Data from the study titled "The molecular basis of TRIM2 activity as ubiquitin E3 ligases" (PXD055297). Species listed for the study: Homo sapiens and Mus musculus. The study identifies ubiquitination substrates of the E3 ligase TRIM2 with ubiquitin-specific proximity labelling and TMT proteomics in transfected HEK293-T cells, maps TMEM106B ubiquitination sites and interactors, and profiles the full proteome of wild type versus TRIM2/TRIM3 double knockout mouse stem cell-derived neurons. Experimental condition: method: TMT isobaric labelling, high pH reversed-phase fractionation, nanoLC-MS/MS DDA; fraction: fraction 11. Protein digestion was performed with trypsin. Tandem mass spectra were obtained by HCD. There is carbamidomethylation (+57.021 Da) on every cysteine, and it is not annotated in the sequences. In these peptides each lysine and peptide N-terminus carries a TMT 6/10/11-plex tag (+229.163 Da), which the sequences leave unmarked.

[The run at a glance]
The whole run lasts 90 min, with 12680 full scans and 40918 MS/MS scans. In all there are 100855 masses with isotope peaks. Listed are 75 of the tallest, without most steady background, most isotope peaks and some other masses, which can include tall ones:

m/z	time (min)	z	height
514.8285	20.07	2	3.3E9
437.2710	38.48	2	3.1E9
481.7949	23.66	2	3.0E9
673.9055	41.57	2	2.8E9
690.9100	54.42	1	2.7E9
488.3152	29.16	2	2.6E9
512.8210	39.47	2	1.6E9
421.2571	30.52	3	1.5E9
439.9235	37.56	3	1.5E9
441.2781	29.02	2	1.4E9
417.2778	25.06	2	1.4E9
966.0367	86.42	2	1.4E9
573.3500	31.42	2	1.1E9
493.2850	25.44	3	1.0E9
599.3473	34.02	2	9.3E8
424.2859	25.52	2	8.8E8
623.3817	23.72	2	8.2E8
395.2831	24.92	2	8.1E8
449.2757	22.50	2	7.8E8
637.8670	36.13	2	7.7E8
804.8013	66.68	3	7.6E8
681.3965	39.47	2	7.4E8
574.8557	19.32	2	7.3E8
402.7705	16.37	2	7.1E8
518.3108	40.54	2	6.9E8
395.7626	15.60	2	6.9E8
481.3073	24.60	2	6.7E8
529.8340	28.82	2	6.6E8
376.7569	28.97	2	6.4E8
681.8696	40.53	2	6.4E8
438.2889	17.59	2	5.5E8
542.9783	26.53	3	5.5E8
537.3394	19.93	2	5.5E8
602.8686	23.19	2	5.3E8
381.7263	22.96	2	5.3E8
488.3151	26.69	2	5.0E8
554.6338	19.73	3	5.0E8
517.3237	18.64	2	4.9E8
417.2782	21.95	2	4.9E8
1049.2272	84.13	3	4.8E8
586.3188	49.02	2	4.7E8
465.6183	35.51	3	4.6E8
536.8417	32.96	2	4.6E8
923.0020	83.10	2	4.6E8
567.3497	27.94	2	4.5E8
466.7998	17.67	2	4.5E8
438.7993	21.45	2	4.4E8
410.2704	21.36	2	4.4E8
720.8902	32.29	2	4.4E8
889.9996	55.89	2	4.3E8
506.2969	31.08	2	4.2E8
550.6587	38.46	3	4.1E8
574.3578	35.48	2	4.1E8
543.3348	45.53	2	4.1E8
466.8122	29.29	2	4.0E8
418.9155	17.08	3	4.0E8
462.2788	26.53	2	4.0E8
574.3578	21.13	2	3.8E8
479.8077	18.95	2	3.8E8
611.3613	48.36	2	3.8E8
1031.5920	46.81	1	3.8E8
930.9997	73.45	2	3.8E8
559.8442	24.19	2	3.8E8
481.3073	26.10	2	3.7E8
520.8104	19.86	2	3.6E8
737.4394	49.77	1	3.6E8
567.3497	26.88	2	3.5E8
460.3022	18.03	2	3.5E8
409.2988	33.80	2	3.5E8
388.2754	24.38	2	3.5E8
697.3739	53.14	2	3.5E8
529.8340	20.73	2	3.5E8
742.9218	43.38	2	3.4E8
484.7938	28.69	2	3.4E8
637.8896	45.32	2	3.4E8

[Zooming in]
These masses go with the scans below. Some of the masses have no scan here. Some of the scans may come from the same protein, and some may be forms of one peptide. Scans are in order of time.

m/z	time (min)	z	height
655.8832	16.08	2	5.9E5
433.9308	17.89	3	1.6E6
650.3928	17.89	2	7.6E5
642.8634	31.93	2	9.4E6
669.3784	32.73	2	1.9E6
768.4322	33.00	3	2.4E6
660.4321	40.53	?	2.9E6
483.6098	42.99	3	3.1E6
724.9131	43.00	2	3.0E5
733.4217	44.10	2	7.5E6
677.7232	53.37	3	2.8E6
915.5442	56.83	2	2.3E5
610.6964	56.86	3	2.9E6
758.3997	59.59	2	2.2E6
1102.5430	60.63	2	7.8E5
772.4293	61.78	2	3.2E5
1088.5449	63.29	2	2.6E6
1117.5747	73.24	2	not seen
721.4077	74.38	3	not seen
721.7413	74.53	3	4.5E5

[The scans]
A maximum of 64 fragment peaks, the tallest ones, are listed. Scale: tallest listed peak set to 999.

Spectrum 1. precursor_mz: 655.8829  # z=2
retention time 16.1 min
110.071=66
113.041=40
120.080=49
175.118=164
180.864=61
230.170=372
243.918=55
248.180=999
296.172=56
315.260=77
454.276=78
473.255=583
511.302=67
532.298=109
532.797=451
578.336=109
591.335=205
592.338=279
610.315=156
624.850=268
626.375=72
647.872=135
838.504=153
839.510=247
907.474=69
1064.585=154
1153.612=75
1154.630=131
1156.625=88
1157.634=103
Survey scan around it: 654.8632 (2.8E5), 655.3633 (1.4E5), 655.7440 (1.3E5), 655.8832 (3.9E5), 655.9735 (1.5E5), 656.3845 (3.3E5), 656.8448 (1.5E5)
Best match: not identified

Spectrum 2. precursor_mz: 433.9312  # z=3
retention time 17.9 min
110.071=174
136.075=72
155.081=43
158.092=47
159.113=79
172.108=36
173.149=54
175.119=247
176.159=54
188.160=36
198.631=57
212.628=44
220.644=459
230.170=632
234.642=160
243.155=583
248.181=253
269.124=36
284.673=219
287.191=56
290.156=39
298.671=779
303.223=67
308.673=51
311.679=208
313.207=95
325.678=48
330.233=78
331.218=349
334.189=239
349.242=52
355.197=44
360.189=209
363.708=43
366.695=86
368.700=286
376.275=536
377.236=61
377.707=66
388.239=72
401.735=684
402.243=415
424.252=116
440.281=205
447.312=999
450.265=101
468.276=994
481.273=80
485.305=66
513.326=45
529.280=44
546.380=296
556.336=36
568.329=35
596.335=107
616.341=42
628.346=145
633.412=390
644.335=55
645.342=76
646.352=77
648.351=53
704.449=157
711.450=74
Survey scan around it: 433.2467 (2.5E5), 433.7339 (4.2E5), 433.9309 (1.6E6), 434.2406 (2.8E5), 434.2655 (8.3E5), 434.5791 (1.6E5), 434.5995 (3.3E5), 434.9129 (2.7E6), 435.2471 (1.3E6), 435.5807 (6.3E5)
Best match: AHSAASVAK
Assignment confidence: highly likely, 95%
Other candidates: none in contention
Protein: E3 ubiquitin-protein ligase TTC3 (Ttc3, O88196)
Identified fragments: 376.275 y1+ | 447.312 y2+ | 546.380 y3+ | 633.412 y4+ | 704.449 y5+ | 596.335 b4+ | 298.671 b4++ | 334.189 b5++ | 377.707 b6++ | 368.700 b6-H2O++ | 110.071 imm(H) | 230.170 intact tag

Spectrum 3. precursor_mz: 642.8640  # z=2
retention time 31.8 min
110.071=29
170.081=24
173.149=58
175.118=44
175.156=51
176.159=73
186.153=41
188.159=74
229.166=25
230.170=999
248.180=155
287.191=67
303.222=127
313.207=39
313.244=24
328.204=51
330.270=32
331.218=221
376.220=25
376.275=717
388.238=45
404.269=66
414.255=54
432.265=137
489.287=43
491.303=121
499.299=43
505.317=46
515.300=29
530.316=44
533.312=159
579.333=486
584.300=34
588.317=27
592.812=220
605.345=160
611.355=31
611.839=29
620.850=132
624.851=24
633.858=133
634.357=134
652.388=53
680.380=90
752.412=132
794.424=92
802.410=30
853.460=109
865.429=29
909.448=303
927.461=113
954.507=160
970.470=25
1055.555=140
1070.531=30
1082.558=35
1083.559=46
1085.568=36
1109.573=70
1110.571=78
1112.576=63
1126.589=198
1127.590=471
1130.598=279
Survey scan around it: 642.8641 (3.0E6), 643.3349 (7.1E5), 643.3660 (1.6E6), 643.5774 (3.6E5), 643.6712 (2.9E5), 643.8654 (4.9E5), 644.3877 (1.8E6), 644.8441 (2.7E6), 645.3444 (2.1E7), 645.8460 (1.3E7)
Best match: TTTFNDK
Assignment confidence: almost certain, 99%
Other candidates: none in contention
Protein: E3 ubiquitin-protein ligase TTC3 (Ttc3, O88196)
Identified fragments: 376.275 y1+ | 491.303 y2+ | 605.345 y3+ | 752.412 y4+ | 853.460 y5+ | 954.507 y6+ | 331.218 b1+ | 432.265 b2+ | 533.312 b3+ | 680.380 b4+ | 794.424 b5+ | 909.448 b6+ | 588.317 y3-NH3+ | 414.255 b2-H2O+ | 515.300 b3-H2O+ | 303.222 a1+ | 404.269 a2+ | 505.317 a3+ | 652.388 a4+ | 633.858 prec-H2O++ | 230.170 intact tag | 634.357 prec-H2O++ isotope

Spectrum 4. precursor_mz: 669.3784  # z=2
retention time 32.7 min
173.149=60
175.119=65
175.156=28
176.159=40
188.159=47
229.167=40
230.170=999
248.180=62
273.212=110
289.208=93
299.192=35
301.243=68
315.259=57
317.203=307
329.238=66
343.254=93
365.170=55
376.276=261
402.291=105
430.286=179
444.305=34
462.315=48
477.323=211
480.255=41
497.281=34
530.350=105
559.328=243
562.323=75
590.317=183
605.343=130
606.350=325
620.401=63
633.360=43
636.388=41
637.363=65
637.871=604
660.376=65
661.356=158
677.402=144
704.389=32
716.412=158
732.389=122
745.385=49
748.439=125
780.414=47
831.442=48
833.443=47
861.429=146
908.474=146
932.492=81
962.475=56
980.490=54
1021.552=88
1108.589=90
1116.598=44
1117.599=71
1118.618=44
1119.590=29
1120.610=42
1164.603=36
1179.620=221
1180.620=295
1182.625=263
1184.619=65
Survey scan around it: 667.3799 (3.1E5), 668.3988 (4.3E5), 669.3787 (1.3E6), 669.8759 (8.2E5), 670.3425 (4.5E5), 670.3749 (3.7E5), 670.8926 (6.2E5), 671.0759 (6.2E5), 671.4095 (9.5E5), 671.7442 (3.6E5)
Best match: SLCAAETK
Assignment confidence: almost certain, 99%
Other candidates: none in contention
Protein: Protein NDNF (Ndnf, Q8C119)
Identified fragments: 376.276 y1+ | 477.323 y2+ | 677.402 y4+ | 748.439 y5+ | 908.474 y6+ | 1021.552 y7+ | 317.203 b1+ | 430.286 b2+ | 590.317 b3+ | 661.356 b4+ | 732.389 b5+ | 861.429 b6+ | 962.475 b7+ | 289.208 a1+ | 402.291 a2+ | 562.323 a3+ | 633.360 a4+ | 833.443 a6+ | 660.376 prec-H2O++ | 230.170 intact tag

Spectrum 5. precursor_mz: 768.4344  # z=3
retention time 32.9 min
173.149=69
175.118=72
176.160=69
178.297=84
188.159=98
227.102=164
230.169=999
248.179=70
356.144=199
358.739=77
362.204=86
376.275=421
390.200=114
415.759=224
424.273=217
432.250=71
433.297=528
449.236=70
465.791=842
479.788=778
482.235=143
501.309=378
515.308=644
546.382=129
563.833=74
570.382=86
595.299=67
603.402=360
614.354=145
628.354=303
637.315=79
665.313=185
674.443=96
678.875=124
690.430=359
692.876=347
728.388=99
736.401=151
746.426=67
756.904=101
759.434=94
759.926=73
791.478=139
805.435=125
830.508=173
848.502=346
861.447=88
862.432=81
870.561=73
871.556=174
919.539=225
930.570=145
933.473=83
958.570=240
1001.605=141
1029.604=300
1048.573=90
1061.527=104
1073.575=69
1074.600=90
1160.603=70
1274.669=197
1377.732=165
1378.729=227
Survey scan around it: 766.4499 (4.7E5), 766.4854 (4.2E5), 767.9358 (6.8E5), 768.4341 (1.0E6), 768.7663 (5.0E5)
Best match: KENQAPEEAGTSGLGK
Assignment confidence: almost certain, 99%
Other candidates: none in contention
Protein: PCNA-associated factor (Pclaf, Q9CQX4)
Identified fragments: 376.275 y1+ | 433.297 y2+ | 546.382 y3+ | 603.402 y4+ | 690.430 y5+ | 791.478 y6+ | 848.502 y7+ | 919.539 y8+ | 1048.573 y9+ | 1274.669 y11+ | 358.739 b2++ | 830.508 b3+ | 415.759 b3++ | 958.570 b4+ | 479.788 b4++ | 1029.604 b5+ | 515.308 b5++ | 563.833 b6++ | 628.354 b7++ | 692.876 b8++ | 728.388 b9++ | 756.904 b10++ | 1160.603 y10-NH3+ | 930.570 a4+ | 1001.605 a5+ | 227.102 int. PE | 356.144 int. PEE | 230.169 intact tag

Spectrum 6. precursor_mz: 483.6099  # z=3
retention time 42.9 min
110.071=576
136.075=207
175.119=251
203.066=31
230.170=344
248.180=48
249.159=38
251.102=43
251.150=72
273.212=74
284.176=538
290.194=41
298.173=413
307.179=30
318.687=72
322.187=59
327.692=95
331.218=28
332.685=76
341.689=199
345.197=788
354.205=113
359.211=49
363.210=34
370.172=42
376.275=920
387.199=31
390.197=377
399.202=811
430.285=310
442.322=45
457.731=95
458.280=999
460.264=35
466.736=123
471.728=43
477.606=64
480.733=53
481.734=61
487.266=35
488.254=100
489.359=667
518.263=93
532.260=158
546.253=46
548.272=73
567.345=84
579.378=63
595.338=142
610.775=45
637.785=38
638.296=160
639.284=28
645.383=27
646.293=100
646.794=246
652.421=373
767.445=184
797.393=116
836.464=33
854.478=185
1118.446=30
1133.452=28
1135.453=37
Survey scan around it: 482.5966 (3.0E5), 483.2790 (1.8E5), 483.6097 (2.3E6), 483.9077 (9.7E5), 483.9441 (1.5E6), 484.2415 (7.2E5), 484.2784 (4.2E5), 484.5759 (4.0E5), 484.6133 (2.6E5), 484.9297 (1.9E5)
Best match: DLHSDYLK
Assignment confidence: almost certain, 99%
Other candidates: none in contention
Protein: URB2 ribosome biogenesis 2 homolog (S. cerevisiae) (Urb2, E9Q7L1)
Identified fragments: 376.275 y1+ | 489.359 y2+ | 652.421 y3+ | 767.445 y4+ | 854.478 y5+ | 345.197 b1+ | 458.280 b2+ | 595.338 b3+ | 298.173 b3++ | 341.689 b4++ | 797.393 b5+ | 399.202 b5++ | 480.733 b6++ | 836.464 y5-H2O+ | 487.266 y6-H2O++ | 332.685 b4-H2O++ | 390.197 b5-H2O++ | 471.728 b6-H2O++ | 430.285 a2+ | 567.345 a3+ | 477.606 prec-H2O+++ | 203.066 int. SD | 251.150 int. LH | 110.071 imm(H) | 136.075 imm(Y) | 230.170 intact tag

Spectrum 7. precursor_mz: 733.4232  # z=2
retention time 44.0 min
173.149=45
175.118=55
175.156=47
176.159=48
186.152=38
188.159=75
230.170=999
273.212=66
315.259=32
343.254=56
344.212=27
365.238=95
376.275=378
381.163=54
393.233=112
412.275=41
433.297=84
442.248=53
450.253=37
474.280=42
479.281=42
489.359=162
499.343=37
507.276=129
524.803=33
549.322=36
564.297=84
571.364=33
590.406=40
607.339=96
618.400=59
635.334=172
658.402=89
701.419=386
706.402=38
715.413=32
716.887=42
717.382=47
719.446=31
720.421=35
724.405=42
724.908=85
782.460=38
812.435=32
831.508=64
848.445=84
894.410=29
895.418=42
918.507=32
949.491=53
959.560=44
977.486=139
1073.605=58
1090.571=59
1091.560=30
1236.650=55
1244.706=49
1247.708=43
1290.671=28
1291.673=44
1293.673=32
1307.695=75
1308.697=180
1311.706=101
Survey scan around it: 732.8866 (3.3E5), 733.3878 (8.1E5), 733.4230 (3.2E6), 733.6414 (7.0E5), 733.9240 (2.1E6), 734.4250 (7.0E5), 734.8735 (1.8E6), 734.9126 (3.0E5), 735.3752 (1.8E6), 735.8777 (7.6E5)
Best match: YNGAVNEIK
Assignment confidence: almost certain, 99%
Other candidates: none in contention
Protein: Sarcolemmal membrane-associated protein (Slmap, Q3URD3)
Identified fragments: 376.275 y1+ | 489.359 y2+ | 618.400 y3+ | 831.508 y5+ | 1073.605 y8+ | 393.233 b1+ | 507.276 b2+ | 564.297 b3+ | 635.334 b4+ | 848.445 b6+ | 977.486 b7+ | 1090.571 b8+ | 715.413 y4-NH3+ | 717.382 b5-NH3+ | 365.238 a1+ | 479.281 a2+ | 607.339 a4+ | 949.491 a7+ | 724.908 prec-NH3++ | 230.170 intact tag

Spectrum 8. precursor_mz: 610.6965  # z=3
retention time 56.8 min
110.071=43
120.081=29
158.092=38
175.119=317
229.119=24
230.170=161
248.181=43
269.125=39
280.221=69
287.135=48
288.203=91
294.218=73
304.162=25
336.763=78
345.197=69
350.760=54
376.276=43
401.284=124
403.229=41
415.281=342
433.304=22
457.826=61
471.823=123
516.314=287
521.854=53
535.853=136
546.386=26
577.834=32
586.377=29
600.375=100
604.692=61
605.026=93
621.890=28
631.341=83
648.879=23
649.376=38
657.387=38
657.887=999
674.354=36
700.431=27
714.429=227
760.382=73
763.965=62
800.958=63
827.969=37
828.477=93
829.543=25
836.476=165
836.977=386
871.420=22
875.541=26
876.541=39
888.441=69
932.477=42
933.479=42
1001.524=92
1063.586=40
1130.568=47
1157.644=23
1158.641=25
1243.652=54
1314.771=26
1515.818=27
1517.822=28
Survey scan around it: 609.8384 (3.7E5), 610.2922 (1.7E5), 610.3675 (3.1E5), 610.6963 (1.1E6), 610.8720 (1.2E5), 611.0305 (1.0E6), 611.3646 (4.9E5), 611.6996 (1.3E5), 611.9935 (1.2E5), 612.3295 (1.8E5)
Best match: KLELQEDIVER
Assignment confidence: almost certain, 99%
Other candidates: none in contention
Protein: URB2 ribosome biogenesis 2 homolog (S. cerevisiae) (Urb2, E9Q7L1)
Identified fragments: 175.119 y1+ | 304.162 y2+ | 403.229 y3+ | 516.314 y4+ | 631.341 y5+ | 760.382 y6+ | 888.441 y7+ | 1001.524 y8+ | 1130.568 y9+ | 1243.652 y10+ | 294.218 b1++ | 350.760 b2++ | 415.281 b3++ | 471.823 b4++ | 535.853 b5++ | 600.375 b6++ | 1314.771 b7+ | 657.887 b7++ | 714.429 b8++ | 763.965 b9++ | 828.477 b10++ | 158.092 y1-NH3+ | 287.135 y2-NH3+ | 871.420 y7-NH3+ | 648.879 b7-H2O++ | 649.376 b7-NH3++ | 604.692 prec-H2O+++ | 605.026 prec-NH3+++ | 229.119 int. DI | 230.170 intact tag

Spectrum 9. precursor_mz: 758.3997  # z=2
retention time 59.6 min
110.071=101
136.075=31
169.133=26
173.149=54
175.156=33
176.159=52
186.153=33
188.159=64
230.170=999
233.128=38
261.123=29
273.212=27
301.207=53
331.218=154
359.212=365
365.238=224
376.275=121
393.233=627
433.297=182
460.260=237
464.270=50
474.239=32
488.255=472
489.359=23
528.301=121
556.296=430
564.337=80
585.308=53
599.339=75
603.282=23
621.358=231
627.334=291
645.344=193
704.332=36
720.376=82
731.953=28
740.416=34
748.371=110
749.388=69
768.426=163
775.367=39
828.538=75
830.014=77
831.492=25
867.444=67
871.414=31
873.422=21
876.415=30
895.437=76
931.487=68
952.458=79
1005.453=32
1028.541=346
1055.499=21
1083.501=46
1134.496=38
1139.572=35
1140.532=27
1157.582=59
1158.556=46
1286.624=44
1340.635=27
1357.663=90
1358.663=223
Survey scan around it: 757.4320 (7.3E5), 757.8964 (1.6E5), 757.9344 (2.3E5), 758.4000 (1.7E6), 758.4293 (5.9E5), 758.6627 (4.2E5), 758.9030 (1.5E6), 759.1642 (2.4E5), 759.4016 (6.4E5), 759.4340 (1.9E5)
Best match: EEPYFGMGK
Assignment confidence: almost certain, 99%
Other candidates: none in contention
Protein: Alpha-ketoglutarate-dependent dioxygenase FTO (Fto, Q8BGW1)
Identified fragments: 376.275 y1+ | 433.297 y2+ | 564.337 y3+ | 621.358 y4+ | 768.426 y5+ | 931.487 y6+ | 1028.541 y7+ | 1157.582 y8+ | 359.212 b1+ | 488.255 b2+ | 585.308 b3+ | 748.371 b4+ | 895.437 b5+ | 952.458 b6+ | 1083.501 b7+ | 1140.532 b8+ | 1139.572 y8-H2O+ | 331.218 a1+ | 460.260 a2+ | 720.376 a4+ | 867.444 a5+ | 1055.499 a7+ | 749.388 prec-H2O++ | 136.075 imm(Y) | 230.170 intact tag

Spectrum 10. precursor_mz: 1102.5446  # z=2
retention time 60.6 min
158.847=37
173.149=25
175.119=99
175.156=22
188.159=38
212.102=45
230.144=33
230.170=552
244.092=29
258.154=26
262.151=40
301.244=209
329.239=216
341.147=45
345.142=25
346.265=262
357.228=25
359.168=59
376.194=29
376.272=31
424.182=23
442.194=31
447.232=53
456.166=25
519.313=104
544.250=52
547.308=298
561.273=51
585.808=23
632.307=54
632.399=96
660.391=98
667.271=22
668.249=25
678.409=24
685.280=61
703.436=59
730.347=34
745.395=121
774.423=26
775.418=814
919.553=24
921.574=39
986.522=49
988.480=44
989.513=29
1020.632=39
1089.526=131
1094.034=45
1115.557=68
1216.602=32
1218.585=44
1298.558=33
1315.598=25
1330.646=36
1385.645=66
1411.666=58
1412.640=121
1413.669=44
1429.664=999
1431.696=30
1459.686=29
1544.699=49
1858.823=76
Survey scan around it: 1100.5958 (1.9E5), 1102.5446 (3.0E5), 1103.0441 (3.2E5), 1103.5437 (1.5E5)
Best match: VW(+31.99)LDPNETNEIANANSR
Assignment confidence: highly likely, 90%
Other candidates: none in contention
Protein: Large ribosomal subunit protein eL19 (Rpl19, P84099)
Identified fragments: 175.119 y1+ | 262.151 y2+ | 376.194 y3+ | 447.232 y4+ | 561.273 y5+ | 632.307 y6+ | 745.395 y7+ | 988.480 y9+ | 1089.526 y10+ | 1429.664 y13+ | 1544.699 y14+ | 329.239 b1+ | 547.308 b2+ | 660.391 b3+ | 775.418 b4+ | 986.522 b6+ | 1115.557 b7+ | 1216.602 b8+ | 1330.646 b9+ | 1459.686 b10+ | 359.168 y3-NH3+ | 544.250 y5-NH3+ | 1315.598 y12-NH3+ | 1411.666 y13-H2O+ | 1412.640 y13-NH3+ | 1858.823 y16-NH3+ | 301.244 a1+ | 519.313 a2+ | 632.399 a3+ | 1431.696 a10+ | 1094.034 prec-NH3++ | 212.102 int. PN | 244.092 int. NE | 341.147 int. PNE | 345.142 int. NET | 442.194 int. PNET | 685.280 int. PNETNE | 230.170 intact tag

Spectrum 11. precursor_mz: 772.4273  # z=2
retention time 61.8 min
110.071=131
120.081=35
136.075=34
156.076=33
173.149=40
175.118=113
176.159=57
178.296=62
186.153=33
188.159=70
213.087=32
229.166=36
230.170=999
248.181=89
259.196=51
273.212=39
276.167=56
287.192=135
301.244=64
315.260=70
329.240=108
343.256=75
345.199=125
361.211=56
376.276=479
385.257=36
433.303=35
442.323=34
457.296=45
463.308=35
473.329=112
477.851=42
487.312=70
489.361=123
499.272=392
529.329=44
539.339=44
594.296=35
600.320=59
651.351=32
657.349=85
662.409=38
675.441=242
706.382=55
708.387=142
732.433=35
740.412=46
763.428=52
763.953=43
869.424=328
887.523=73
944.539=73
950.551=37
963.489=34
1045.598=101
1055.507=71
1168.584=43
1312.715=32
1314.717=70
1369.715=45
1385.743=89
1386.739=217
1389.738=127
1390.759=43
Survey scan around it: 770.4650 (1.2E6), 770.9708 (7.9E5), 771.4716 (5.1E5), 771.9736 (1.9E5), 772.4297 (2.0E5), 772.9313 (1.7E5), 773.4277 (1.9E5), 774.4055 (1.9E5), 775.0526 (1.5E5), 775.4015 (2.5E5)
Best match: GPDTGPDWLK
Assignment confidence: almost certain, 99%
Other candidates: none in contention
Protein: Histone-lysine N-methyltransferase 2D (Kmt2d, Q6PDK2)
Identified fragments: 376.276 y1+ | 489.361 y2+ | 675.441 y3+ | 887.523 y5+ | 944.539 y6+ | 1045.598 y7+ | 287.192 b1+ | 499.272 b3+ | 600.320 b4+ | 657.349 b5+ | 869.424 b7+ | 1055.507 b8+ | 1168.584 b9+ | 259.196 a1+ | 763.428 prec-H2O++ | 230.170 intact tag

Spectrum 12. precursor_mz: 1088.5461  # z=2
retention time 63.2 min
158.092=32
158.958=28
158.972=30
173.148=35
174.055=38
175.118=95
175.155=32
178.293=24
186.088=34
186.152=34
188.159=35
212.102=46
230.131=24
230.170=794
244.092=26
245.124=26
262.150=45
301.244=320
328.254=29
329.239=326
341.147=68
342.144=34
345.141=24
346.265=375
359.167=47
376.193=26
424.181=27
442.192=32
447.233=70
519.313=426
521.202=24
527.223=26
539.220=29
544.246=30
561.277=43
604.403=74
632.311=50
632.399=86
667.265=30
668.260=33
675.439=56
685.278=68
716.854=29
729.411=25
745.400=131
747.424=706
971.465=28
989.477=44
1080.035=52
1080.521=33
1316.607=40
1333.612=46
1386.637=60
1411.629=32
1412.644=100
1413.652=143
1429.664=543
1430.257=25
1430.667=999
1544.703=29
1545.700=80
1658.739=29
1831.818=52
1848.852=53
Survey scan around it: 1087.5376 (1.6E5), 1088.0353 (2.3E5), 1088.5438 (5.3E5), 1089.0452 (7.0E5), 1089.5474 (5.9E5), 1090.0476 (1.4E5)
Relative to scan 10, this peptide measures about 28.00 Da lighter. Recurring here: scan 10's y2+, y3+, y4+, y5+, y6+, y7+, y13+ and y14+. Shifted by that mass: that scan's b2+ to 519.313, b3+ to 632.399, b4+ to 747.424.
Best match: VW(+3.99)LDPNETNEIANANSR
Assignment confidence: highly likely, 90%
Other candidates: none in contention
Protein: Large ribosomal subunit protein eL19 (Rpl19, P84099)
Identified fragments: 175.118 y1+ | 262.150 y2+ | 376.193 y3+ | 447.233 y4+ | 561.277 y5+ | 632.311 y6+ | 745.400 y7+ | 1429.664 y13+ | 1544.703 y14+ | 329.239 b1+ | 519.313 b2+ | 632.399 b3+ | 747.424 b4+ | 158.092 y1-NH3+ | 245.124 y2-NH3+ | 359.167 y3-NH3+ | 544.246 y5-NH3+ | 971.465 y9-NH3+ | 1412.644 y13-NH3+ | 729.411 b4-H2O+ | 301.244 a1+ | 604.403 a3+ | 1080.035 prec-NH3++ | 186.088 int. AN | 212.102 int. PN | 244.092 int. NE | 341.147 int. PNE | 345.141 int. NET | 442.192 int. PNET | 685.278 int. PNETNE | 230.170 intact tag | 1413.652 y13-NH3+ isotope

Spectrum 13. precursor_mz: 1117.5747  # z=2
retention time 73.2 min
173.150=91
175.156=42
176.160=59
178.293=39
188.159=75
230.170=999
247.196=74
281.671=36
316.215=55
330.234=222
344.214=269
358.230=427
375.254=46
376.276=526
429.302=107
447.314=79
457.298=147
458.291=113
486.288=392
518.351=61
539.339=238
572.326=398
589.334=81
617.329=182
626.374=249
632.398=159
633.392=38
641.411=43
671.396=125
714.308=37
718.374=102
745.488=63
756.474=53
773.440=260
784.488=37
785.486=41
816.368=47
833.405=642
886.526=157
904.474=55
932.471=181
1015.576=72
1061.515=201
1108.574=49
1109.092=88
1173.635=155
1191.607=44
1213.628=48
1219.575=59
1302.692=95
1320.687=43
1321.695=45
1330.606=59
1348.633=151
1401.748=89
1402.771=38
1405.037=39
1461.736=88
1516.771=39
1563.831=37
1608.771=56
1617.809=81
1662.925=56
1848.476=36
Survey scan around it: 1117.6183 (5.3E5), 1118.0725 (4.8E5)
Best match: QQMTDVEGTELFSYK
Assignment confidence: almost certain, 99%
Other candidates: none in contention
Protein: Protein NDNF (Ndnf, Q8C119)
Identified fragments: 376.276 y1+ | 539.339 y2+ | 626.374 y3+ | 773.440 y4+ | 886.526 y5+ | 1015.576 y6+ | 1173.635 y8+ | 1302.692 y9+ | 1401.748 y10+ | 1516.771 y11+ | 1617.809 y12+ | 358.230 b1+ | 486.288 b2+ | 617.329 b3+ | 718.374 b4+ | 833.405 b5+ | 932.471 b6+ | 1061.515 b7+ | 1219.575 b9+ | 1348.633 b10+ | 1608.771 b12+ | 1330.606 b10-H2O+ | 330.234 a1+ | 458.291 a2+ | 589.334 a3+ | 904.474 a6+ | 1108.574 prec-H2O++ | 230.170 intact tag

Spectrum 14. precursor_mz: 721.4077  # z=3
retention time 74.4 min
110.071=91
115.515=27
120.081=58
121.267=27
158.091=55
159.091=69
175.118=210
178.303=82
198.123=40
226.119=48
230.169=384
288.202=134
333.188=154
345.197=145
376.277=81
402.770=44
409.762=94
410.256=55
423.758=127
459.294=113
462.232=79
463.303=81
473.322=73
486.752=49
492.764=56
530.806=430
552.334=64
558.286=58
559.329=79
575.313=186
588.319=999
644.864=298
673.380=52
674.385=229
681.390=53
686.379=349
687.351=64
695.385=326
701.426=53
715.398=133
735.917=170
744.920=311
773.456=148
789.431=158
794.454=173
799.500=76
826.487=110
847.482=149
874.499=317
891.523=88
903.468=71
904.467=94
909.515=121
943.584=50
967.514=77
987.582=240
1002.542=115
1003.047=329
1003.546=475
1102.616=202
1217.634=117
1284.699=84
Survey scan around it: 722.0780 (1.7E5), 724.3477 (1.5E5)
Best match: DKGSVDDLTVVLESAR
Assignment confidence: almost certain, 99%
Other candidates: none in contention
Protein: URB2 ribosome biogenesis 2 homolog (S. cerevisiae) (Urb2, E9Q7L1)
Identified fragments: 175.118 y1+ | 333.188 y3+ | 462.232 y4+ | 575.313 y5+ | 674.385 y6+ | 773.456 y7+ | 874.499 y8+ | 987.582 y9+ | 1102.616 y10+ | 1217.634 y11+ | 909.515 y15++ | 345.197 b1+ | 423.758 b4++ | 530.806 b6++ | 588.319 b7++ | 644.864 b8++ | 695.385 b9++ | 744.920 b10++ | 794.454 b11++ | 158.091 y1-NH3+ | 558.286 y5-NH3+ | 686.379 b9-H2O++ | 735.917 b10-H2O++ | 715.398 prec-H2O+++ | 230.169 intact tag

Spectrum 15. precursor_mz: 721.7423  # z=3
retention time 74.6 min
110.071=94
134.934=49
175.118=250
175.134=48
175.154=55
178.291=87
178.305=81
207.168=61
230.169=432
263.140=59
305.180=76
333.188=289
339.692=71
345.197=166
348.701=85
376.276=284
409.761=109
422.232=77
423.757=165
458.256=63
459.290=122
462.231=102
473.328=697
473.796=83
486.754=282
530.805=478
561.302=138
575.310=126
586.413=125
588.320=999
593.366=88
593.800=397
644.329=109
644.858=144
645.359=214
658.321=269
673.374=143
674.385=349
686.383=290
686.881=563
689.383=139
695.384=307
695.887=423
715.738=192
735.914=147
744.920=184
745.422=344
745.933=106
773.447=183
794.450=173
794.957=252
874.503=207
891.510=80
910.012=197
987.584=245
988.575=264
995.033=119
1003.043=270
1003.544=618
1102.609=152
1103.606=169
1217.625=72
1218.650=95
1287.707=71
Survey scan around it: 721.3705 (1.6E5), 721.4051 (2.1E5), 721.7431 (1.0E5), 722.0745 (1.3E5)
Best match: DKGSVDDLTVVLESAR isolated at M+1
Assignment confidence: almost certain, 99%
Other candidates: none in contention
Protein: URB2 ribosome biogenesis 2 homolog (S. cerevisiae) (Urb2, E9Q7L1)
Identified fragments: 175.118 y1+ | 333.188 y3+ | 462.231 y4+ | 575.310 y5+ | 674.385 y6+ | 773.447 y7+ | 874.503 y8+ | 987.584 y9+ | 1102.609 y10+ | 1217.625 y11+ | 345.197 b1+ | 423.757 b4++ | 530.805 b6++ | 588.320 b7++ | 644.858 b8++ | 695.384 b9++ | 744.920 b10++ | 794.450 b11++ | 686.383 b9-H2O++ | 686.881 b9-NH3++ | 735.914 b10-H2O++ | 715.738 prec-NH3+++ | 230.169 intact tag | 645.359 b8++ isotope | 695.887 b9++ isotope | 745.422 b10++ isotope | 794.957 b11++ isotope | 1103.606 y10+ isotope

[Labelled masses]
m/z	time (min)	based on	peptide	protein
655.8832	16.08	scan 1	unlabelled	-
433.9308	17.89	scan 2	AHSAASVAK	Ttc3
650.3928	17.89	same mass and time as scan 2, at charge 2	AHSAASVAK	Ttc3
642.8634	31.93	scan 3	TTTFNDK	Ttc3
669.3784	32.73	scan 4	SLCAAETK	Ndnf
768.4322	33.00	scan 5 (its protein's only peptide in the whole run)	KENQAPEEAGTSGLGK	Pclaf (rests on one peptide)
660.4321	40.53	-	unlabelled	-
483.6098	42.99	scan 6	DLHSDYLK	Urb2
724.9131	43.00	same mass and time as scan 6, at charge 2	DLHSDYLK	Urb2
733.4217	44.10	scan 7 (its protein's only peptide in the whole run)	YNGAVNEIK	Slmap (rests on one peptide)
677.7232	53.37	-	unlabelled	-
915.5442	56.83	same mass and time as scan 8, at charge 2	KLELQEDIVER	Urb2
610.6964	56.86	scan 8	KLELQEDIVER	Urb2
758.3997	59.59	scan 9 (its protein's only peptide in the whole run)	EEPYFGMGK	Fto (rests on one peptide)
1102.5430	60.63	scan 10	VW(+31.99)LDPNETNEIANANSR	Rpl19
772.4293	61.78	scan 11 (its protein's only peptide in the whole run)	GPDTGPDWLK	Kmt2d (rests on one peptide)
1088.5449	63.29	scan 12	VW(+3.99)LDPNETNEIANANSR	Rpl19
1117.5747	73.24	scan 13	QQMTDVEGTELFSYK	Ndnf
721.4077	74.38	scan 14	DKGSVDDLTVVLESAR	Urb2
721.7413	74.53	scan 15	DKGSVDDLTVVLESAR isolated at M+1	Urb2

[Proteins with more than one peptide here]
- Scans 2 and 3: 2 peptides of E3 ubiquitin-protein ligase TTC3 (Ttc3, O88196). These scans cover residues 697-703 and 1891-1899 of its 1979 residues.
- Scans 4 and 13: 2 peptides of Protein NDNF (Ndnf, Q8C119). These scans cover residues 115-129 and 223-230 of its 568 residues.
- Scans 6, 8, 14 and 15: 3 peptides of URB2 ribosome biogenesis 2 homolog (S. cerevisiae) (Urb2, E9Q7L1). These scans cover residues 59-69, 1411-1426 and 1503-1510 of its 1524 residues.